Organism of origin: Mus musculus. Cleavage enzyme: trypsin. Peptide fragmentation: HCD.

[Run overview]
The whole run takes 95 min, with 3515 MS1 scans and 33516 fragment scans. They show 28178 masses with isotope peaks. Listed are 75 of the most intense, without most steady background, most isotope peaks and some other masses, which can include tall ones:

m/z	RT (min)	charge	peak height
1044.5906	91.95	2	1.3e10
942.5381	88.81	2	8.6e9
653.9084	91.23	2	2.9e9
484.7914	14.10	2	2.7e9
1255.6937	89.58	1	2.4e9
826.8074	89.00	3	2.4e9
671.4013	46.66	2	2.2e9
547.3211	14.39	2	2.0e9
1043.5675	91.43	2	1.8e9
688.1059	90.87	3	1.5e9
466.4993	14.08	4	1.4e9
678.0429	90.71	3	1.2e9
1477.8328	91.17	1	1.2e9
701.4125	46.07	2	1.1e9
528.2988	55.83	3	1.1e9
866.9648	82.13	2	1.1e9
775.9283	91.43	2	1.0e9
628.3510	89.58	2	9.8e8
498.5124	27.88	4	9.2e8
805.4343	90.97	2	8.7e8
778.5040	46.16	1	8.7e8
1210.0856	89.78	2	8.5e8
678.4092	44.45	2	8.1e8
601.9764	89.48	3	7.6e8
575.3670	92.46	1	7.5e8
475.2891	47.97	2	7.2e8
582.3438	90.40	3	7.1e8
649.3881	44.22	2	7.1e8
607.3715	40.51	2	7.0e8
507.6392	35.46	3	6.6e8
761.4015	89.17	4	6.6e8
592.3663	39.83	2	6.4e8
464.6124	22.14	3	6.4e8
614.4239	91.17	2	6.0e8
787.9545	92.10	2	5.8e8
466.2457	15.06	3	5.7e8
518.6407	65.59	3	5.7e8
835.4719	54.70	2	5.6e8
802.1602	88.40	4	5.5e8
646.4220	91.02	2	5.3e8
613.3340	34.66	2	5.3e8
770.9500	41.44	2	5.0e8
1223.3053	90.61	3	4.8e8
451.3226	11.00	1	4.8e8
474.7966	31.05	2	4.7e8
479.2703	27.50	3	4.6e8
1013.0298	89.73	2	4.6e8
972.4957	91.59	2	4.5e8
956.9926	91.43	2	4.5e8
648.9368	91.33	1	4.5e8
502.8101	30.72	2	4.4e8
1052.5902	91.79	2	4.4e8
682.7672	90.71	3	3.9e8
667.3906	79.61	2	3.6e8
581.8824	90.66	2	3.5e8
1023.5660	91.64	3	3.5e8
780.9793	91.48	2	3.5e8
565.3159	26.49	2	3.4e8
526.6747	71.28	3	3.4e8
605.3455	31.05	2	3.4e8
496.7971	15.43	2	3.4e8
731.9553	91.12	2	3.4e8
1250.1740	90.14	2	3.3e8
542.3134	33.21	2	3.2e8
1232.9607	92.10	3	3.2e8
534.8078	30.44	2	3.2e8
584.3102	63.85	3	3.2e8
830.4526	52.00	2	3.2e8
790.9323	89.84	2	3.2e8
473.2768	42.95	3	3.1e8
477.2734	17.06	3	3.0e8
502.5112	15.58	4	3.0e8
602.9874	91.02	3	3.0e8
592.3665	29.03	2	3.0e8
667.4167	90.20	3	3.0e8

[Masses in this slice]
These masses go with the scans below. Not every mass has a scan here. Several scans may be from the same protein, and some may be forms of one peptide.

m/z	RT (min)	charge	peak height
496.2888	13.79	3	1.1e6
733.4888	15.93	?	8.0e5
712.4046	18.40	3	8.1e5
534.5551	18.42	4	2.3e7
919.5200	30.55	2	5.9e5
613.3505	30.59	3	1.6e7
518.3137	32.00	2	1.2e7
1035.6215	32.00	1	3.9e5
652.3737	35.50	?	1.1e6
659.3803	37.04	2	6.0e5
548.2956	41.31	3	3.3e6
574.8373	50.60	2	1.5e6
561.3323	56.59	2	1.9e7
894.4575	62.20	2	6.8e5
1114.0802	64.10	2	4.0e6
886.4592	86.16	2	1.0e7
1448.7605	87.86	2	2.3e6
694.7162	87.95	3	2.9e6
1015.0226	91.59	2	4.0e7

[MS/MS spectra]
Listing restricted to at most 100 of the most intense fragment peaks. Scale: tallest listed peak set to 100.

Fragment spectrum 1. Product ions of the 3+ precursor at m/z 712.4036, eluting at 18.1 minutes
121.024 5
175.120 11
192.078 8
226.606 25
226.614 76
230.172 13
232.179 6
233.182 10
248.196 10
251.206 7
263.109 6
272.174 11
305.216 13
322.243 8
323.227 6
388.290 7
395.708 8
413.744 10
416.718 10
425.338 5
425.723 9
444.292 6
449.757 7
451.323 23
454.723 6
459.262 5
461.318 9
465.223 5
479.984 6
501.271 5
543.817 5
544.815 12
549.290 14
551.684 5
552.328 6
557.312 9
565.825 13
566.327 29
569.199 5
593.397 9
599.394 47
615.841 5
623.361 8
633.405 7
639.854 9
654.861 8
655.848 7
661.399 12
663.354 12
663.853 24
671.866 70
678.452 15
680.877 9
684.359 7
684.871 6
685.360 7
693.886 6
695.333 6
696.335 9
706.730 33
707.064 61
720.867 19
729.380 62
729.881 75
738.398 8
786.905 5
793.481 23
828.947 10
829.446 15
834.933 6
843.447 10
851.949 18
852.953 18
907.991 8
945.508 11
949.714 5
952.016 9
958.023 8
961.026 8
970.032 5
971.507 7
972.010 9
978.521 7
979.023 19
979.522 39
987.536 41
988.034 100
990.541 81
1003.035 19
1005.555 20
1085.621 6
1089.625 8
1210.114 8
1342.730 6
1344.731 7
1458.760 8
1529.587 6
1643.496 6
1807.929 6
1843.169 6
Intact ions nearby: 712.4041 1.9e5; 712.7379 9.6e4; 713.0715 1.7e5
Ranking:
- [TMTpro]-RAEQQGRPDDNLK[TMTpro]: high
From: Adenylate kinase isoenzyme 5 (Ak5, Q920P5)
Peak annotations: 451.32 = y1, 678.45 = y3, 793.48 = y4, 1005.56 = y6, 461.32 = b1, 661.40 = b3, 459.26 = b5(2+), 565.83 = b7(2+), 1342.73 = b9, 671.87 = b9(2+), 729.38 = b10(2+), 828.95 = y12-H2O(2+), 557.31 = b7-NH3(2+), 663.35 = b9-NH3(2+), 720.87 = b10-NH3(2+), 633.41 = a3, 706.73 = parent-NH3(3+), 305.22 = whole tag, 707.06 = parent-NH3(3+) M+1, 729.88 = b10(2+) M+1, 829.45 = y12-H2O(2+) M+1

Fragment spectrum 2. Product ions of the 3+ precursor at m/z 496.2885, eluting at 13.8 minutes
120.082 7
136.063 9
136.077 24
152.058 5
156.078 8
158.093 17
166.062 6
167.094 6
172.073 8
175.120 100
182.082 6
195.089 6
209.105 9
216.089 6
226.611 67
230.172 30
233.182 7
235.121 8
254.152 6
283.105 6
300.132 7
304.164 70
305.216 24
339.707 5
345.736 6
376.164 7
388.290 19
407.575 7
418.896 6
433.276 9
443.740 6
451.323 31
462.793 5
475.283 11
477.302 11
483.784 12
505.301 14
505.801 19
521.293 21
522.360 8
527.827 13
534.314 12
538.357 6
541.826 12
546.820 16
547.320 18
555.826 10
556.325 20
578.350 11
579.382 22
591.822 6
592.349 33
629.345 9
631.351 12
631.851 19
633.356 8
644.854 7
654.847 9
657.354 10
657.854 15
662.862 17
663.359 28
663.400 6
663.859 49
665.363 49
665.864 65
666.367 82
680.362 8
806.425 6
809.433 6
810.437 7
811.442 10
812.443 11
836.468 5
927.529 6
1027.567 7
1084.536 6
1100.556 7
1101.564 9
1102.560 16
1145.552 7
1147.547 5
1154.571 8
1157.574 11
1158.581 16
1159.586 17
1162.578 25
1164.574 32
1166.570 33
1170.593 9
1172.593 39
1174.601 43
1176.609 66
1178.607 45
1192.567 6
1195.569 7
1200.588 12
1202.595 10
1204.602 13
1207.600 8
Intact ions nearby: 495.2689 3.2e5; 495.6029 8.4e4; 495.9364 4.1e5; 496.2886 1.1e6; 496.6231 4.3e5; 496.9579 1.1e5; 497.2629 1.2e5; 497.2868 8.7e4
Ranking:
- [TMTpro]-TDK[TMTpro]TEER: high
From: Tensin 3 (Tns3, A0A5F8MPF2)
Peak annotations: 175.12 = y1, 304.16 = y2, 483.78 = y5(2+), 521.29 = b2, 477.30 = b3(2+), 527.83 = b4(2+), 592.35 = b5(2+), 158.09 = y1-NH3, 305.22 = whole tag

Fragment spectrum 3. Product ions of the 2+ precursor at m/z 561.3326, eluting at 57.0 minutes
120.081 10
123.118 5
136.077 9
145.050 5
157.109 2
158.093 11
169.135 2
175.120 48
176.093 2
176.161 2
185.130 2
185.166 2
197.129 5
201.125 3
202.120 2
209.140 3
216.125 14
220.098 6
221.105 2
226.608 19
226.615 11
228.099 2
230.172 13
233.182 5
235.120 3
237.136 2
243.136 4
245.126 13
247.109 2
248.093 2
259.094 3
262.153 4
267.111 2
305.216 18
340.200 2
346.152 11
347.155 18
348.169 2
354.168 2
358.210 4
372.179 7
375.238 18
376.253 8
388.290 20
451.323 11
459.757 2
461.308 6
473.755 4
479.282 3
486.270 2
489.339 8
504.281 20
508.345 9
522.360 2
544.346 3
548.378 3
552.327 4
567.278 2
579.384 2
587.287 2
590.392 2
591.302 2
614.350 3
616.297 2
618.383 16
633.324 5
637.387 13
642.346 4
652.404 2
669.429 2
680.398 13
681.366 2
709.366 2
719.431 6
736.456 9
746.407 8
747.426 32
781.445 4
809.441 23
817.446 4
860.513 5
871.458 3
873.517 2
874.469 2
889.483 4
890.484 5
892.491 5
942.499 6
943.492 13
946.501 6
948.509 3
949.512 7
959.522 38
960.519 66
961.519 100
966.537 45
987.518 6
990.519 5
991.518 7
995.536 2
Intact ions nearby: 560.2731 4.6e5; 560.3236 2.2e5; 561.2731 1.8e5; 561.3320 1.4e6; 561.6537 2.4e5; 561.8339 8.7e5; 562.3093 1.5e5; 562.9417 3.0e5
Ranking:
- [TMTpro]-ALEELSR: low
- [TMTpro]-ALEEISR: low
The I/L forms fit the peaks equally well.
From: Short-chain specific acyl-CoA dehydrogenase, mitochondrial (Acads, Q07417) (or a close relative)
Peak annotations (top candidate): 175.12 = y1, 262.15 = y2, 375.24 = y3, 504.28 = y4, 633.32 = y5, 746.41 = y6, 376.25 = b1, 489.34 = b2, 618.38 = b3, 747.43 = b4, 860.51 = b5, 157.11 = y1-H2O, 158.09 = y1-NH3, 245.13 = y2-NH3, 358.21 = y3-NH3, 486.27 = y4-H2O, 616.30 = y5-NH3, 590.39 = a3, 719.43 = a4, 552.33 = parent-H2O(2+), 354.17 = internal LEE-H2O, 372.18 = internal LEE, 305.22 = whole tag

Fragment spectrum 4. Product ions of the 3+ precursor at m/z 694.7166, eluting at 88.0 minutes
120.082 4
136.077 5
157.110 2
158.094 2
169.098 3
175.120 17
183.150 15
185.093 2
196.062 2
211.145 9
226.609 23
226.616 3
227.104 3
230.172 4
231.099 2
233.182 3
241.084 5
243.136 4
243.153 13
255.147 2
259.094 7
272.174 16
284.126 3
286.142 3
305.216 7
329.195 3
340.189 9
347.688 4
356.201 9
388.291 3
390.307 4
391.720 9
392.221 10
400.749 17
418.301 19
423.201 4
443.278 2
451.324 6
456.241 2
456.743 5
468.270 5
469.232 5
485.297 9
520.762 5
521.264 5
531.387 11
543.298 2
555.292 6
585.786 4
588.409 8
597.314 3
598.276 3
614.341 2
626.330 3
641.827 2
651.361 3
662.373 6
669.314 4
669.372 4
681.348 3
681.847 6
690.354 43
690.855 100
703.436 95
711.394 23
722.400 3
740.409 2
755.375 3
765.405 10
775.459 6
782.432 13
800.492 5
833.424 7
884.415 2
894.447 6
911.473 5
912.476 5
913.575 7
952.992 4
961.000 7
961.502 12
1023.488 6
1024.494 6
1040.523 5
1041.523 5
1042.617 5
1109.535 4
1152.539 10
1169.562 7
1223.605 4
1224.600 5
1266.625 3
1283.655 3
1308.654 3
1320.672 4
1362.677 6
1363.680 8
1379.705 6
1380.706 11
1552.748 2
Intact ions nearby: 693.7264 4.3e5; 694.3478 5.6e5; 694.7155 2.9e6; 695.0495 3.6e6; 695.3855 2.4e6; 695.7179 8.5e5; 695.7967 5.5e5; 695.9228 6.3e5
Ranking:
- [TMTpro]-LLGDPLEEEAPEGRPR: high
From: EP300-interacting inhibitor of differentiation 2 (Eid2, Q6X7S9)
Peak annotations: 175.12 = y1, 272.17 = y2, 485.30 = y4, 243.15 = y4(2+), 614.34 = y5, 711.39 = y6, 356.20 = y6(2+), 782.43 = y7, 391.72 = y7(2+), 911.47 = y8, 456.24 = y8(2+), 1040.52 = y9, 520.76 = y9(2+), 1169.56 = y10, 641.83 = y11(2+), 1379.71 = y12, 690.35 = y12(2+), 418.30 = b1, 531.39 = b2, 588.41 = b3, 703.44 = b4, 800.49 = b5, 913.58 = b6, 1042.62 = b7, 157.11 = y1-H2O, 158.09 = y1-NH3, 255.15 = y2-NH3, 468.27 = y4-NH3, 597.31 = y5-NH3, 347.69 = y6-NH3(2+), 765.41 = y7-NH3, 894.45 = y8-NH3, 1023.49 = y9-NH3, 1152.54 = y10-NH3, 1362.68 = y12-NH3, 681.35 = y12-H2O(2+), 681.85 = y12-NH3(2+), 390.31 = a1, 169.10 = internal AP, 183.15 = internal PL-CO, 211.15 = internal PL, 227.10 = internal PE, 231.10 = internal EE-CO, 241.08 = internal EE-H2O, 243.14 = internal LE, 259.09 = internal EE, 284.13 = internal PEG, 286.14 = internal LGD, 340.19 = internal PLE, 469.23 = internal PLEE, 598.28 = internal PLEEE, 669.31 = internal PLEEEA, 305.22 = whole tag, 521.26 = y9(2+) M+1, 912.48 = y8 M+1, 1024.49 = y9-NH3 M+1, 1041.52 = y9 M+1, 1363.68 = y12-NH3 M+1

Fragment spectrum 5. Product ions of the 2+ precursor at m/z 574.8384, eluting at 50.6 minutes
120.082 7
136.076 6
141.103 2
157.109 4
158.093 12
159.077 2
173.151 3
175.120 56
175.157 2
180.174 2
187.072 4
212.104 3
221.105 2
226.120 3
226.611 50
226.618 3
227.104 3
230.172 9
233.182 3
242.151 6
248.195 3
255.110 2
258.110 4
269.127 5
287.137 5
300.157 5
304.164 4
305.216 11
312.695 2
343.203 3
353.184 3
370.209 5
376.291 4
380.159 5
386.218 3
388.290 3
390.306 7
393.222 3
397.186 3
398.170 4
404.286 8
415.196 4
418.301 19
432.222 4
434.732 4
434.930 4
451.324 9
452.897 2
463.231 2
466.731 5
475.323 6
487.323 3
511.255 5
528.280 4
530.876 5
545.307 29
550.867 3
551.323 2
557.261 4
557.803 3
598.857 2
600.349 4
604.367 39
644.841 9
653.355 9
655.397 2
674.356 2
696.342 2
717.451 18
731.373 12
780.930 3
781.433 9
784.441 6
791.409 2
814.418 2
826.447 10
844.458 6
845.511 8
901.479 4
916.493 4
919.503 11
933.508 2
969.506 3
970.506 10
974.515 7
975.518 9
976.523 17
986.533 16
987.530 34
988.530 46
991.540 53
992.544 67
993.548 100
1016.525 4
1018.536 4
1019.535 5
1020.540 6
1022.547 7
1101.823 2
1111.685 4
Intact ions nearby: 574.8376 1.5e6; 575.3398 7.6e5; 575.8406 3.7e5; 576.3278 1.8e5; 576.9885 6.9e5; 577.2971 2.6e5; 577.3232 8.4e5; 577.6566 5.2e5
Ranking:
- [TMTpro]-LGELQER: high
From: Golgin subfamily A member 2 (Golga2, Q921M4) (or a close relative)
Peak annotations: 175.12 = y1, 304.16 = y2, 432.22 = y3, 545.31 = y4, 674.36 = y5, 731.37 = y6, 418.30 = b1, 475.32 = b2, 604.37 = b3, 717.45 = b4, 845.51 = b5, 157.11 = y1-H2O, 158.09 = y1-NH3, 287.14 = y2-NH3, 415.20 = y3-NH3, 528.28 = y4-NH3, 390.31 = a1, 300.16 = internal GEL, 305.22 = whole tag

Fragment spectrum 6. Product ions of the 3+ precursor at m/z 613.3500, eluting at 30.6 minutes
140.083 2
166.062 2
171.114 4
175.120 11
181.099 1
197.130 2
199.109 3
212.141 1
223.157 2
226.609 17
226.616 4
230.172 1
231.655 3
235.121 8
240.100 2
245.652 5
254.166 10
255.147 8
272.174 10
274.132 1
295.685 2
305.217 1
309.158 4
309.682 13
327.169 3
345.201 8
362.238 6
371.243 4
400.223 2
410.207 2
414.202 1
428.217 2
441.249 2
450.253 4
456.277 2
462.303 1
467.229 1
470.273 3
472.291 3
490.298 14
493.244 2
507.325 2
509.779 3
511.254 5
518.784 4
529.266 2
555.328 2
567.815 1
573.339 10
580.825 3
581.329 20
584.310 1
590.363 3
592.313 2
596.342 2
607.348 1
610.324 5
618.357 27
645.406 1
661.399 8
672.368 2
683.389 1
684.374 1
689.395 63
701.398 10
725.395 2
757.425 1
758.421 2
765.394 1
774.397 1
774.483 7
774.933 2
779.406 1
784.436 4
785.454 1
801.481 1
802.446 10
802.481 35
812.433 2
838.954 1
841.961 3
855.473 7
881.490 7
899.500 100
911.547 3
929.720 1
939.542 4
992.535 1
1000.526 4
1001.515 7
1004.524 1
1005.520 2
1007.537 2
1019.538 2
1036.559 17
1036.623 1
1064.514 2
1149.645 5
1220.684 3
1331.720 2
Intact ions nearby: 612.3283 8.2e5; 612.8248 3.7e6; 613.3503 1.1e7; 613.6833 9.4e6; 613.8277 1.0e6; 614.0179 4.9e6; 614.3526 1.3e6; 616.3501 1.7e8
Ranking:
- [TMTpro]-GQQALHPTQTTVPR: high
From: Proline rich 36 (Prr36, E9PV26)
Peak annotations: 175.12 = y1, 272.17 = y2, 371.24 = y3, 472.29 = y4, 573.34 = y5, 701.40 = y6, 802.45 = y7, 899.50 = y8, 450.25 = y8(2+), 1036.56 = y9, 518.78 = y9(2+), 1149.65 = y10, 1220.68 = y11, 362.24 = b1, 490.30 = b2, 618.36 = b3, 689.40 = b4, 802.48 = b5, 939.54 = b6, 470.27 = b6(2+), 255.15 = y2-NH3, 555.33 = y5-H2O, 683.39 = y6-H2O, 684.37 = y6-NH3, 784.44 = y7-H2O, 881.49 = y8-H2O, 441.25 = y8-H2O(2+), 1019.54 = y9-NH3, 509.78 = y9-H2O(2+), 1331.72 = y12-NH3, 672.37 = b4-NH3, 785.45 = b5-NH3, 725.40 = b11-H2O(2+), 774.93 = b12-H2O(2+), 462.30 = a2, 590.36 = a3, 661.40 = a4, 774.48 = a5, 911.55 = a6, 607.35 = parent-H2O(3+), 171.11 = internal PT-CO, 181.10 = internal PT-H2O, 197.13 = internal VP, 199.11 = internal PT, 235.12 = internal HP, 309.16 = internal PTQ-H2O, 327.17 = internal PTQ, 428.22 = internal PTQT, 529.27 = internal PTQTT, 305.22 = whole tag

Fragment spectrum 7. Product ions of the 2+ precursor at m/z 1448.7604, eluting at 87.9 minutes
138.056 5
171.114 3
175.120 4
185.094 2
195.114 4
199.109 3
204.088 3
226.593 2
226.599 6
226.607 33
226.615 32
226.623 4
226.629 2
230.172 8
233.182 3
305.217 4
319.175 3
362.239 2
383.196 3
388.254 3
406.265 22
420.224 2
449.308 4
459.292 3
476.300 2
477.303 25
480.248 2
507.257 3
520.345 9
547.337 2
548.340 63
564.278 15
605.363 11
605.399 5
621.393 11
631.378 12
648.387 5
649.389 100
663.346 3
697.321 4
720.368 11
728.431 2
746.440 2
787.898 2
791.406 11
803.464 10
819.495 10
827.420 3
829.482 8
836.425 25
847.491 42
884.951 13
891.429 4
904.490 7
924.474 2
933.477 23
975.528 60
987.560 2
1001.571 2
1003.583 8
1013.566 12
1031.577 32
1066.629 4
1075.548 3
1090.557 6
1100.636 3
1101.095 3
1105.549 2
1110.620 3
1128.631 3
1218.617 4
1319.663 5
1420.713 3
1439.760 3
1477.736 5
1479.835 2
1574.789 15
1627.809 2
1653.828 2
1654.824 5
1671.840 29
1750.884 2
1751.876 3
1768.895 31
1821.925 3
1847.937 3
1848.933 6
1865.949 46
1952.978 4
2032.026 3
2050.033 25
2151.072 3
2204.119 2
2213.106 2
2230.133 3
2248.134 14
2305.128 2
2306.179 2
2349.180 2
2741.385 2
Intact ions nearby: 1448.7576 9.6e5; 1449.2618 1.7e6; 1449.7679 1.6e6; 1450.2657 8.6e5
Ranking:
- [TMTpro]-TAATPTPSPPPPGTTQDALAGVGSTGSR: high
From: Multiple C2 and transmembrane domain-containing protein 1 (Mctp1, E9PV86)
Peak annotations: 175.12 = y1, 319.18 = y3, 420.22 = y4, 507.26 = y5, 564.28 = y6, 663.35 = y7, 720.37 = y8, 791.41 = y9, 904.49 = y10, 975.53 = y11, 1090.56 = y12, 1218.62 = y13, 1319.66 = y14, 1420.71 = y15, 1477.74 = y16, 1574.79 = y17, 787.90 = y17(2+), 1671.84 = y18, 836.43 = y18(2+), 1768.90 = y19, 884.95 = y19(2+), 1865.95 = y20, 933.48 = y20(2+), 1952.98 = y21, 2050.03 = y22, 2151.07 = y23, 2248.13 = y24, 2349.18 = y25, 406.27 = b1, 477.30 = b2, 548.34 = b3, 649.39 = b4, 746.44 = b5, 847.49 = b6, 1031.58 = b8, 1128.63 = b9, 1653.83 = y18-H2O, 1654.82 = y18-NH3, 827.42 = y18-H2O(2+), 1750.88 = y19-H2O, 1751.88 = y19-NH3, 1847.94 = y20-H2O, 1848.93 = y20-NH3, 924.47 = y20-H2O(2+), 2032.03 = y22-H2O, 2230.13 = y24-H2O, 459.29 = b2-H2O, 631.38 = b4-H2O, 728.43 = b5-H2O, 829.48 = b6-H2O, 1013.57 = b8-H2O, 1110.62 = b9-H2O, 449.31 = a2, 520.35 = a3, 621.39 = a4, 819.50 = a6, 1003.58 = a8, 1100.64 = a9, 1439.76 = parent-H2O(2+), 171.11 = internal TP-CO, 185.09 = internal PS, 195.11 = internal PP, 199.11 = internal TP, 383.20 = internal PTPS, 480.25 = internal PTPSP, 305.22 = whole tag

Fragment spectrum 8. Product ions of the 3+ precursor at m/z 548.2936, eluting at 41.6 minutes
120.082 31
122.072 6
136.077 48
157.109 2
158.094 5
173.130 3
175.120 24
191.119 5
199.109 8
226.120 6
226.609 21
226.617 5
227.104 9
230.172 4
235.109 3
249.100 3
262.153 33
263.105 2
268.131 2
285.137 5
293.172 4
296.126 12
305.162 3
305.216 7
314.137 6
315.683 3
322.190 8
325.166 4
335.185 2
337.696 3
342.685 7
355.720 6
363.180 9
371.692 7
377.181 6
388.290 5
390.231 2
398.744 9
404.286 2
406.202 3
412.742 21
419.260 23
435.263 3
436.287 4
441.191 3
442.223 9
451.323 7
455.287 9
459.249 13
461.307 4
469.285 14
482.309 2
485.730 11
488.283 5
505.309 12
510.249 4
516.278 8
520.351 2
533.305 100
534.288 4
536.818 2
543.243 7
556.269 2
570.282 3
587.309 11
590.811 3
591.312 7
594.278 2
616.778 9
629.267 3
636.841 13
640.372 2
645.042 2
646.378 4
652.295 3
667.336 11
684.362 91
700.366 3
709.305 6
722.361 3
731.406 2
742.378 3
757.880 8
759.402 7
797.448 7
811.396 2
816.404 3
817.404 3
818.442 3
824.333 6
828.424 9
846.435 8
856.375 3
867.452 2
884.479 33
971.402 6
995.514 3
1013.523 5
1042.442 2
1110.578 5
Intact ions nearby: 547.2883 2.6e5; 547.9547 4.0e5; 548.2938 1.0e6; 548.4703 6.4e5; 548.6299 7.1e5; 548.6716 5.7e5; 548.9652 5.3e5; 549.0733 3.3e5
Ranking:
- [TMTpro]-NNPESLPQHFR: fairly high
From: LIM domain and actin-binding protein 1 (Lima1, Q9ERG0)
Peak annotations: 175.12 = y1, 322.19 = y2, 459.25 = y3, 587.31 = y4, 684.36 = y5, 342.69 = y5(2+), 797.45 = y6, 884.48 = y7, 1013.52 = y8, 1110.58 = y9, 419.26 = b1, 533.31 = b2, 759.40 = b4, 846.44 = b5, 157.11 = y1-H2O, 158.09 = y1-NH3, 305.16 = y2-NH3, 442.22 = y3-NH3, 570.28 = y4-NH3, 667.34 = y5-NH3, 867.45 = y7-NH3, 995.51 = y8-H2O, 516.28 = b2-NH3, 742.38 = b4-NH3, 828.42 = b5-H2O, 505.31 = a2, 731.41 = a4, 818.44 = a5, 199.11 = internal PE-CO, 226.12 = internal PQ, 227.10 = internal PE, 285.14 = internal HF, 296.13 = internal PES-H2O, 314.14 = internal PES, 363.18 = internal PQH, 510.25 = internal PQHF, 120.08 = imm(F), 305.22 = whole tag

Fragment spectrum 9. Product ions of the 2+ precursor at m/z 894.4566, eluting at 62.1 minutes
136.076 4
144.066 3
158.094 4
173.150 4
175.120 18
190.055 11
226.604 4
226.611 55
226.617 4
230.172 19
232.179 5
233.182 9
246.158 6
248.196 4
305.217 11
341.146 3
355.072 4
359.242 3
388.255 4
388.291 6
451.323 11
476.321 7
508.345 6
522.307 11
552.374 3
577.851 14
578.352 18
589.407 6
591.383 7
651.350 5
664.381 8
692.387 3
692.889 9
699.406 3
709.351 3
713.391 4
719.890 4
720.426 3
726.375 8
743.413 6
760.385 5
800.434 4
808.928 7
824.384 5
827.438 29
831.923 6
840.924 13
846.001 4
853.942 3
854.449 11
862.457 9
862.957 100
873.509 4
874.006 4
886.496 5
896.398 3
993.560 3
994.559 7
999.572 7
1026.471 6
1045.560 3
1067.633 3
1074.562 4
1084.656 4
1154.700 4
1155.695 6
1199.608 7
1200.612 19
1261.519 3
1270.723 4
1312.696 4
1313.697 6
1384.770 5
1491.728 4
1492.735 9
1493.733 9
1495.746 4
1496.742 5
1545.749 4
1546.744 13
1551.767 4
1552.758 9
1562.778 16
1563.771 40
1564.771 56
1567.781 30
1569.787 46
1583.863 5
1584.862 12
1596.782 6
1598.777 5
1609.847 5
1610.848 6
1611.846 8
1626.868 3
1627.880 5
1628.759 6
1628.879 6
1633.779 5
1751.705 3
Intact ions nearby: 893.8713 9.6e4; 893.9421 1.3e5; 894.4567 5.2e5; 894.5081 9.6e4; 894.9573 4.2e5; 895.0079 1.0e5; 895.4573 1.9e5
Ranking:
- [Acetyl]-M[Oxidation]NTNDAK[TMTpro]EYLAR: fairly high
From: Adenylate kinase isoenzyme 5 (Ak5, Q920P5)
Peak annotations: 175.12 = y1, 246.16 = y2, 359.24 = y3, 522.31 = y4, 651.35 = y5, 1154.70 = y7, 577.85 = y7(2+), 692.39 = y9(2+), 190.06 = b1, 158.09 = y1-NH3, 341.15 = b3-CH4SO, 862.46 = parent-CH4SO(2+), 136.08 = imm(Y), 305.22 = whole tag, 578.35 = y7(2+) M+1

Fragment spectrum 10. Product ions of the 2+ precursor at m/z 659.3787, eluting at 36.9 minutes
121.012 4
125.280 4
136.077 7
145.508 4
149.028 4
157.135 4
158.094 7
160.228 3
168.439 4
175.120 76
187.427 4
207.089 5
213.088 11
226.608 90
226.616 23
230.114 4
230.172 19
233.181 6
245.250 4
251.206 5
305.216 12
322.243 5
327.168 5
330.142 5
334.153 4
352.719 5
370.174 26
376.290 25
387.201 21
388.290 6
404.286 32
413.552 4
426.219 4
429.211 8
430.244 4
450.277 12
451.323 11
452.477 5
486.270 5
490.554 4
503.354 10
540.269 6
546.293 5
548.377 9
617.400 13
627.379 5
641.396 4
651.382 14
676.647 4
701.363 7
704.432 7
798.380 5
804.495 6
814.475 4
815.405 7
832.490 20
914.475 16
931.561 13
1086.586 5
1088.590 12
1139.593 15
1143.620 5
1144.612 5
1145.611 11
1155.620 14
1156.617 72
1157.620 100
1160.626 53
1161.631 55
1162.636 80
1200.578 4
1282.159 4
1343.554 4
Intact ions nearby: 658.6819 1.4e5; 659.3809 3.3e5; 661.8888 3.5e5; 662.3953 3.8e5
Ranking:
- [TMTpro]-VVNSQVPDR: high
From: GPI-anchor transamidase component GPAA1 (Gpaa1, Q9WTK3)
Peak annotations: 175.12 = y1, 387.20 = y3, 486.27 = y4, 701.36 = y6, 815.41 = y7, 914.48 = y8, 404.29 = b1, 503.35 = b2, 617.40 = b3, 704.43 = b4, 832.49 = b5, 931.56 = b6, 158.09 = y1-NH3, 370.17 = y3-NH3, 798.38 = y7-NH3, 814.48 = b5-H2O, 376.29 = a1, 804.50 = a5, 330.14 = internal NSQ, 429.21 = internal VNSQ, 305.22 = whole tag

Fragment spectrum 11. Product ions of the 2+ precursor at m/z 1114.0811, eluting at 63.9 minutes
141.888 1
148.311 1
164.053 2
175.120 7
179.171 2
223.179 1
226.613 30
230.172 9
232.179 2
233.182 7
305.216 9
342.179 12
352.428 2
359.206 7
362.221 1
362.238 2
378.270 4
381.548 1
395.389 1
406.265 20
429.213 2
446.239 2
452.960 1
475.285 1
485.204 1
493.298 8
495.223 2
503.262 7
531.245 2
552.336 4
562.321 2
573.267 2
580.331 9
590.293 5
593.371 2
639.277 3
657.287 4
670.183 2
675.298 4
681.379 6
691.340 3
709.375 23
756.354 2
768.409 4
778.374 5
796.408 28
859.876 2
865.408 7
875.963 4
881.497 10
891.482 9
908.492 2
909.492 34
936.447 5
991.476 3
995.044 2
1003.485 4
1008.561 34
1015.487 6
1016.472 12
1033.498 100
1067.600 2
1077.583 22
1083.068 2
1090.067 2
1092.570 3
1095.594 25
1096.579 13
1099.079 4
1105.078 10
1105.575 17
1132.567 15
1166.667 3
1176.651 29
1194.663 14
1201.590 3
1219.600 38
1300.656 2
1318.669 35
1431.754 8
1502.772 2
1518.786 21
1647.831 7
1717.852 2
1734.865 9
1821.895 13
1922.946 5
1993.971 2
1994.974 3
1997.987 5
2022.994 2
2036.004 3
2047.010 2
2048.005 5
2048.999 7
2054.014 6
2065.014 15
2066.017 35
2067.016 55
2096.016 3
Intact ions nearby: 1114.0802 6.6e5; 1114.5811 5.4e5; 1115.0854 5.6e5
Ranking:
- [TMTpro]-TSSESIVSVPASSTSGSPSR: high
From: Actin-binding LIM protein 2 (Ablim2, Q8BL65)
Peak annotations: 175.12 = y1, 359.21 = y3, 446.24 = y4, 503.26 = y5, 590.29 = y6, 691.34 = y7, 778.37 = y8, 865.41 = y9, 936.45 = y10, 1033.50 = y11, 1132.57 = y12, 1219.60 = y13, 1318.67 = y14, 1431.75 = y15, 1518.79 = y16, 1647.83 = y17, 1734.87 = y18, 1821.90 = y19, 406.27 = b1, 493.30 = b2, 580.33 = b3, 709.38 = b4, 796.41 = b5, 909.49 = b6, 1008.56 = b7, 1095.59 = b8, 1194.66 = b9, 342.18 = y3-NH3, 429.21 = y4-NH3, 573.27 = y6-NH3, 1015.49 = y11-H2O, 1016.47 = y11-NH3, 1201.59 = y13-H2O, 1300.66 = y14-H2O, 1717.85 = y18-NH3, 475.29 = b2-H2O, 562.32 = b3-H2O, 891.48 = b6-H2O, 1077.58 = b8-H2O, 1176.65 = b9-H2O, 378.27 = a1, 552.34 = a3, 681.38 = a4, 768.41 = a5, 881.50 = a6, 1067.60 = a8, 1166.67 = a9, 1105.08 = parent-H2O(2+), 1105.58 = parent-NH3(2+), 531.25 = internal PASSTS, 305.22 = whole tag

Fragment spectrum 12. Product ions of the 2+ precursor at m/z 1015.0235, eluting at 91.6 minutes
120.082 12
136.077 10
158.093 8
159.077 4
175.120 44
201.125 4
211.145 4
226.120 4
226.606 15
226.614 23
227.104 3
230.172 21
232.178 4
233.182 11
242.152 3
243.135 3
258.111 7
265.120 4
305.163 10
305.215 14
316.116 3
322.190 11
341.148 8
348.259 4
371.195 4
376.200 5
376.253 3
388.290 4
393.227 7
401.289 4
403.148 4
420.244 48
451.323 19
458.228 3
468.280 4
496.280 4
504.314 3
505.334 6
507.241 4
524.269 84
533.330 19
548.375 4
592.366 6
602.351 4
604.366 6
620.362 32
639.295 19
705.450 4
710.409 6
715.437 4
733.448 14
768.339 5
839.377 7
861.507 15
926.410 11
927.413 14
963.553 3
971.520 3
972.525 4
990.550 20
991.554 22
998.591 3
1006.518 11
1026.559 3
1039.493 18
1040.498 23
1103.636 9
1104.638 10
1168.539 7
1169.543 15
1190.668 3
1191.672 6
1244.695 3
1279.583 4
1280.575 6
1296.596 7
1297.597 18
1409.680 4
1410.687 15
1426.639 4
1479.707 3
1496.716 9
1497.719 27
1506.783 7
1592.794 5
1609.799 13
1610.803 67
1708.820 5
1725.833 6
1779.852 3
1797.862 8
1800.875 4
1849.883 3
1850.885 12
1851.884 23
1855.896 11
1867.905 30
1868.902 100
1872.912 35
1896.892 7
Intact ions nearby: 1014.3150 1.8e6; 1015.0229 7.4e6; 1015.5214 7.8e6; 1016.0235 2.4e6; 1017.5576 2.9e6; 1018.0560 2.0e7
Ranking:
- [TMTpro]-DLSLQEISAEDMAFR: high
From: Ermin (Ermn, Q5EBJ4)
Peak annotations: 175.12 = y1, 322.19 = y2, 393.23 = y3, 524.27 = y4, 639.30 = y5, 768.34 = y6, 839.38 = y7, 926.41 = y8, 1039.49 = y9, 1168.54 = y10, 1296.60 = y11, 1409.68 = y12, 1496.72 = y13, 1609.80 = y14, 420.24 = b1, 533.33 = b2, 620.36 = b3, 733.45 = b4, 861.51 = b5, 990.55 = b6, 1103.64 = b7, 1190.67 = b8, 158.09 = y1-NH3, 305.16 = y2-NH3, 376.20 = y3-NH3, 507.24 = y4-NH3, 602.35 = b3-H2O, 715.44 = b4-H2O, 505.33 = a2, 592.37 = a3, 705.45 = a4, 1006.52 = parent-NH3(2+), 159.08 = internal SA, 201.13 = internal LS, 242.15 = internal LQ, 243.14 = internal EI, 258.11 = internal QE, 316.12 = internal AED, 371.20 = internal LQE, 403.15 = internal SAED, 458.23 = internal SLQE, 120.08 = imm(F), 305.22 = whole tag, 991.55 = b6 M+1, 1104.64 = b7 M+1

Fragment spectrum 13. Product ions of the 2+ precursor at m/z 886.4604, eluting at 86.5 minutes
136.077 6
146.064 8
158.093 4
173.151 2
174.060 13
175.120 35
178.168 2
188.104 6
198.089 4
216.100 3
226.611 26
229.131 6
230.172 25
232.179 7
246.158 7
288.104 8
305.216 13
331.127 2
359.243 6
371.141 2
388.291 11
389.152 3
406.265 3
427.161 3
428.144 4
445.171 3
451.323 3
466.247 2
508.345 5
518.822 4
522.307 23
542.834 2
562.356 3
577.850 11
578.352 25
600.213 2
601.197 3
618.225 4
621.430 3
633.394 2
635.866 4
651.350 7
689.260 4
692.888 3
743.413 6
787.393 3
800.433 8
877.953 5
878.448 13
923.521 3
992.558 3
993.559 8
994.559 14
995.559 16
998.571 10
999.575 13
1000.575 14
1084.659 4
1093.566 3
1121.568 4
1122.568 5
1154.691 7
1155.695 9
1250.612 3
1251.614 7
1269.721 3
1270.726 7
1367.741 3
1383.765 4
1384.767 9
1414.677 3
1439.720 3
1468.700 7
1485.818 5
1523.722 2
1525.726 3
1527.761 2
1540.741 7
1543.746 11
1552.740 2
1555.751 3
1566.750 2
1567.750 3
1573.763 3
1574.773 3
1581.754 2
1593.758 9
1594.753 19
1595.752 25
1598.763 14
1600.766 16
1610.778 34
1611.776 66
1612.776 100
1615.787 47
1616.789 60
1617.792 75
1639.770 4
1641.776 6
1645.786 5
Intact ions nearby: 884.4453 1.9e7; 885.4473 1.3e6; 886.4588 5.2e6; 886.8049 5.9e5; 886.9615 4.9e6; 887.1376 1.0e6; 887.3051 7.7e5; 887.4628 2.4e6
Relative to scan 9, the neutral mass is about 15.99 Da lighter. Recurring here: scan 9's y1, y2, y3, y4, y5, y7 and y7(2+). Moved by the same mass: scan 9's b1 to 174.06.
Ranking:
- [Acetyl]-MNTNDAK[TMTpro]EYLAR: high
From: Adenylate kinase isoenzyme 5 (Ak5, Q920P5)
Peak annotations: 175.12 = y1, 246.16 = y2, 359.24 = y3, 522.31 = y4, 651.35 = y5, 1154.69 = y7, 577.85 = y7(2+), 1269.72 = y8, 1383.77 = y9, 174.06 = b1, 288.10 = b2, 389.15 = b3, 618.23 = b5, 689.26 = b6, 1121.57 = b7, 1250.61 = b8, 158.09 = y1-NH3, 229.13 = y2-NH3, 371.14 = b3-H2O, 600.21 = b5-H2O, 601.20 = b5-NH3, 146.06 = a1, 1093.57 = a7, 877.95 = parent-NH3(2+), 136.08 = imm(Y), 305.22 = whole tag, 1122.57 = b7 M+1, 1155.70 = y7 M+1

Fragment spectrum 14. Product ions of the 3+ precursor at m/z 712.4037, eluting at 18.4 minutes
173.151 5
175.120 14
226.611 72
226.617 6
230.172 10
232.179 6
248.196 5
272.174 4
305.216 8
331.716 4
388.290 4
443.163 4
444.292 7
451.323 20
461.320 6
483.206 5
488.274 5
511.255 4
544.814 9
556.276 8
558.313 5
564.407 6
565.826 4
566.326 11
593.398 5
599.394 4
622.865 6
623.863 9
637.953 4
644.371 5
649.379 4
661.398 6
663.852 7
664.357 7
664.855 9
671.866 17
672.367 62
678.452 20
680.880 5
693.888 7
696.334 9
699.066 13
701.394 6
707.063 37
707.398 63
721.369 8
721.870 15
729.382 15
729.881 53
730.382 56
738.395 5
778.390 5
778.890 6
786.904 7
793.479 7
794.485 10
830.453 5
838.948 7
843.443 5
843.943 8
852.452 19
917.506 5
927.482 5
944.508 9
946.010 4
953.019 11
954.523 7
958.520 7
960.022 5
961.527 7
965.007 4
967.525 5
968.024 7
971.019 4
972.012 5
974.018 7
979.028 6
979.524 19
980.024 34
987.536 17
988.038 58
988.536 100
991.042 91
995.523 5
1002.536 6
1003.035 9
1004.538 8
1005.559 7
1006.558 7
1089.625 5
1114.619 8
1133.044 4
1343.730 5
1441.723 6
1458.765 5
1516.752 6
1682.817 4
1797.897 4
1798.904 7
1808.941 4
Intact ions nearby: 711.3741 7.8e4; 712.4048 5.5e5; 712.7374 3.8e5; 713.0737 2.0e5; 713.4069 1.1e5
The same precursor as scan 1 and at about the same time. Shared peaks include scan 1's b3, b7(2+), b9(2+), b10(2+), y1, y3, y4 and y6.
Ranking:
- [TMTpro]-RAEQQGRPDDNLK[TMTpro]: high
From: Adenylate kinase isoenzyme 5 (Ak5, Q920P5)
Peak annotations: 451.32 = y1, 564.41 = y2, 678.45 = y3, 793.48 = y4, 1005.56 = y6, 461.32 = b1, 661.40 = b3, 565.83 = b7(2+), 671.87 = b9(2+), 729.38 = b10(2+), 988.54 = y6-NH3, 644.37 = b3-NH3, 305.22 = whole tag, 1006.56 = y6 M+1

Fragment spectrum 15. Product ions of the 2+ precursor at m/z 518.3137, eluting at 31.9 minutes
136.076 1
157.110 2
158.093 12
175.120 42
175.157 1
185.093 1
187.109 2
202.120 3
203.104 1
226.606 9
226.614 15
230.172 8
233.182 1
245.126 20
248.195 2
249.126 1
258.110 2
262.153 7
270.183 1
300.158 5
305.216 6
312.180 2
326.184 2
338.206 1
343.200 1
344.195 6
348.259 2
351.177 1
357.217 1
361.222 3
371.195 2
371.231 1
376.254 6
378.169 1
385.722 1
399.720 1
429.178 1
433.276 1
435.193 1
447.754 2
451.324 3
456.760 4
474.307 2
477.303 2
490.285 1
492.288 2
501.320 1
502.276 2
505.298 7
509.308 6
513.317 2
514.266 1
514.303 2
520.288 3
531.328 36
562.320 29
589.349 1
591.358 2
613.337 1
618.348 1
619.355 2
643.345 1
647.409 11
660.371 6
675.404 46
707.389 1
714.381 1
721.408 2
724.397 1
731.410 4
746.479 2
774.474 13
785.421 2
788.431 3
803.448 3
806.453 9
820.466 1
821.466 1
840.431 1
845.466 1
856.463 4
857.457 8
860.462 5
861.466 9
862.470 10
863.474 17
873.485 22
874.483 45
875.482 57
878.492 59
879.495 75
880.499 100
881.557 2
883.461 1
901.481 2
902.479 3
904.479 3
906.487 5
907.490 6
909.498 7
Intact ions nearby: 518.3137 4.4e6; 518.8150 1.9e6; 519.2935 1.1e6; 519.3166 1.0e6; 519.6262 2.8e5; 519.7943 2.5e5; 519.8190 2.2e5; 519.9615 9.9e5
Ranking:
- [TMTpro]-AEGLVSR: high
From: Aspartate beta-hydroxylase domain-containing protein 1 (Asphd1, Q2TA57)
Peak annotations: 175.12 = y1, 262.15 = y2, 361.22 = y3, 474.31 = y4, 531.33 = y5, 660.37 = y6, 376.25 = b1, 505.30 = b2, 562.32 = b3, 675.40 = b4, 774.47 = b5, 157.11 = y1-H2O, 158.09 = y1-NH3, 245.13 = y2-NH3, 344.20 = y3-NH3, 513.32 = y5-H2O, 514.30 = y5-NH3, 643.35 = y6-NH3, 348.26 = a1, 477.30 = a2, 647.41 = a4, 746.48 = a5, 509.31 = parent-H2O(2+), 270.18 = internal GLV, 300.16 = internal EGL, 357.22 = internal GLVS, 305.22 = whole tag

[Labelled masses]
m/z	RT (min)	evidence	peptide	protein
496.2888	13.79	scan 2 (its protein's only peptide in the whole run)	[TMTpro]-TDK[TMTpro]TEER	Tns3 (rests on one peptide)
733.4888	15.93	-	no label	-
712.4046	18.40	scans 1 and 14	[TMTpro]-RAEQQGRPDDNLK[TMTpro]	Ak5
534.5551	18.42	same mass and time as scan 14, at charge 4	[TMTpro]-RAEQQGRPDDNLK[TMTpro]	Ak5
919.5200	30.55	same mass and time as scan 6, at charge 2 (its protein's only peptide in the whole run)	[TMTpro]-GQQALHPTQTTVPR	Prr36 (rests on one peptide)
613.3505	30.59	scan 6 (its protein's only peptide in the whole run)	[TMTpro]-GQQALHPTQTTVPR	Prr36 (rests on one peptide)
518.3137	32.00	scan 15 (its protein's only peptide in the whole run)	[TMTpro]-AEGLVSR	Asphd1 (rests on one peptide)
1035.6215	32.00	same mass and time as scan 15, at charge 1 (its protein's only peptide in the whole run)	[TMTpro]-AEGLVSR	Asphd1 (rests on one peptide)
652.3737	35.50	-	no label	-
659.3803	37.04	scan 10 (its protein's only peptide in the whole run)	[TMTpro]-VVNSQVPDR	Gpaa1 (rests on one peptide)
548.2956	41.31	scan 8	[TMTpro]-NNPESLPQHFR	Lima1
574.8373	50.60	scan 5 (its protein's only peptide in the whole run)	[TMTpro]-LGELQER	Golga2 (or a close relative) (rests on one peptide)
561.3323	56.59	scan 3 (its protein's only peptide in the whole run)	[TMTpro]-ALEELSR (I or L uncertain)	Acads (or a close relative) (rests on one peptide)
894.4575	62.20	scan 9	[Acetyl]-M[Oxidation]NTNDAK[TMTpro]EYLAR	Ak5
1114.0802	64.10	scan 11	[TMTpro]-TSSESIVSVPASSTSGSPSR	Ablim2
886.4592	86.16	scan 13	[Acetyl]-MNTNDAK[TMTpro]EYLAR	Ak5
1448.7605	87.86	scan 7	[TMTpro]-TAATPTPSPPPPGTTQDALAGVGSTGSR	Mctp1
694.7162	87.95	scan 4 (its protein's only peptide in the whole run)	[TMTpro]-LLGDPLEEEAPEGRPR	Eid2 (rests on one peptide)
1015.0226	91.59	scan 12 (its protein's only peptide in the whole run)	[TMTpro]-DLSLQEISAEDMAFR	Ermn (rests on one peptide)

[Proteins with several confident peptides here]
- Scans 1, 9, 13 and 14: 2 peptides of Adenylate kinase isoenzyme 5 (Ak5, Q920P5). These scans cover residues 1-12 and 257-269 of its 562 residues.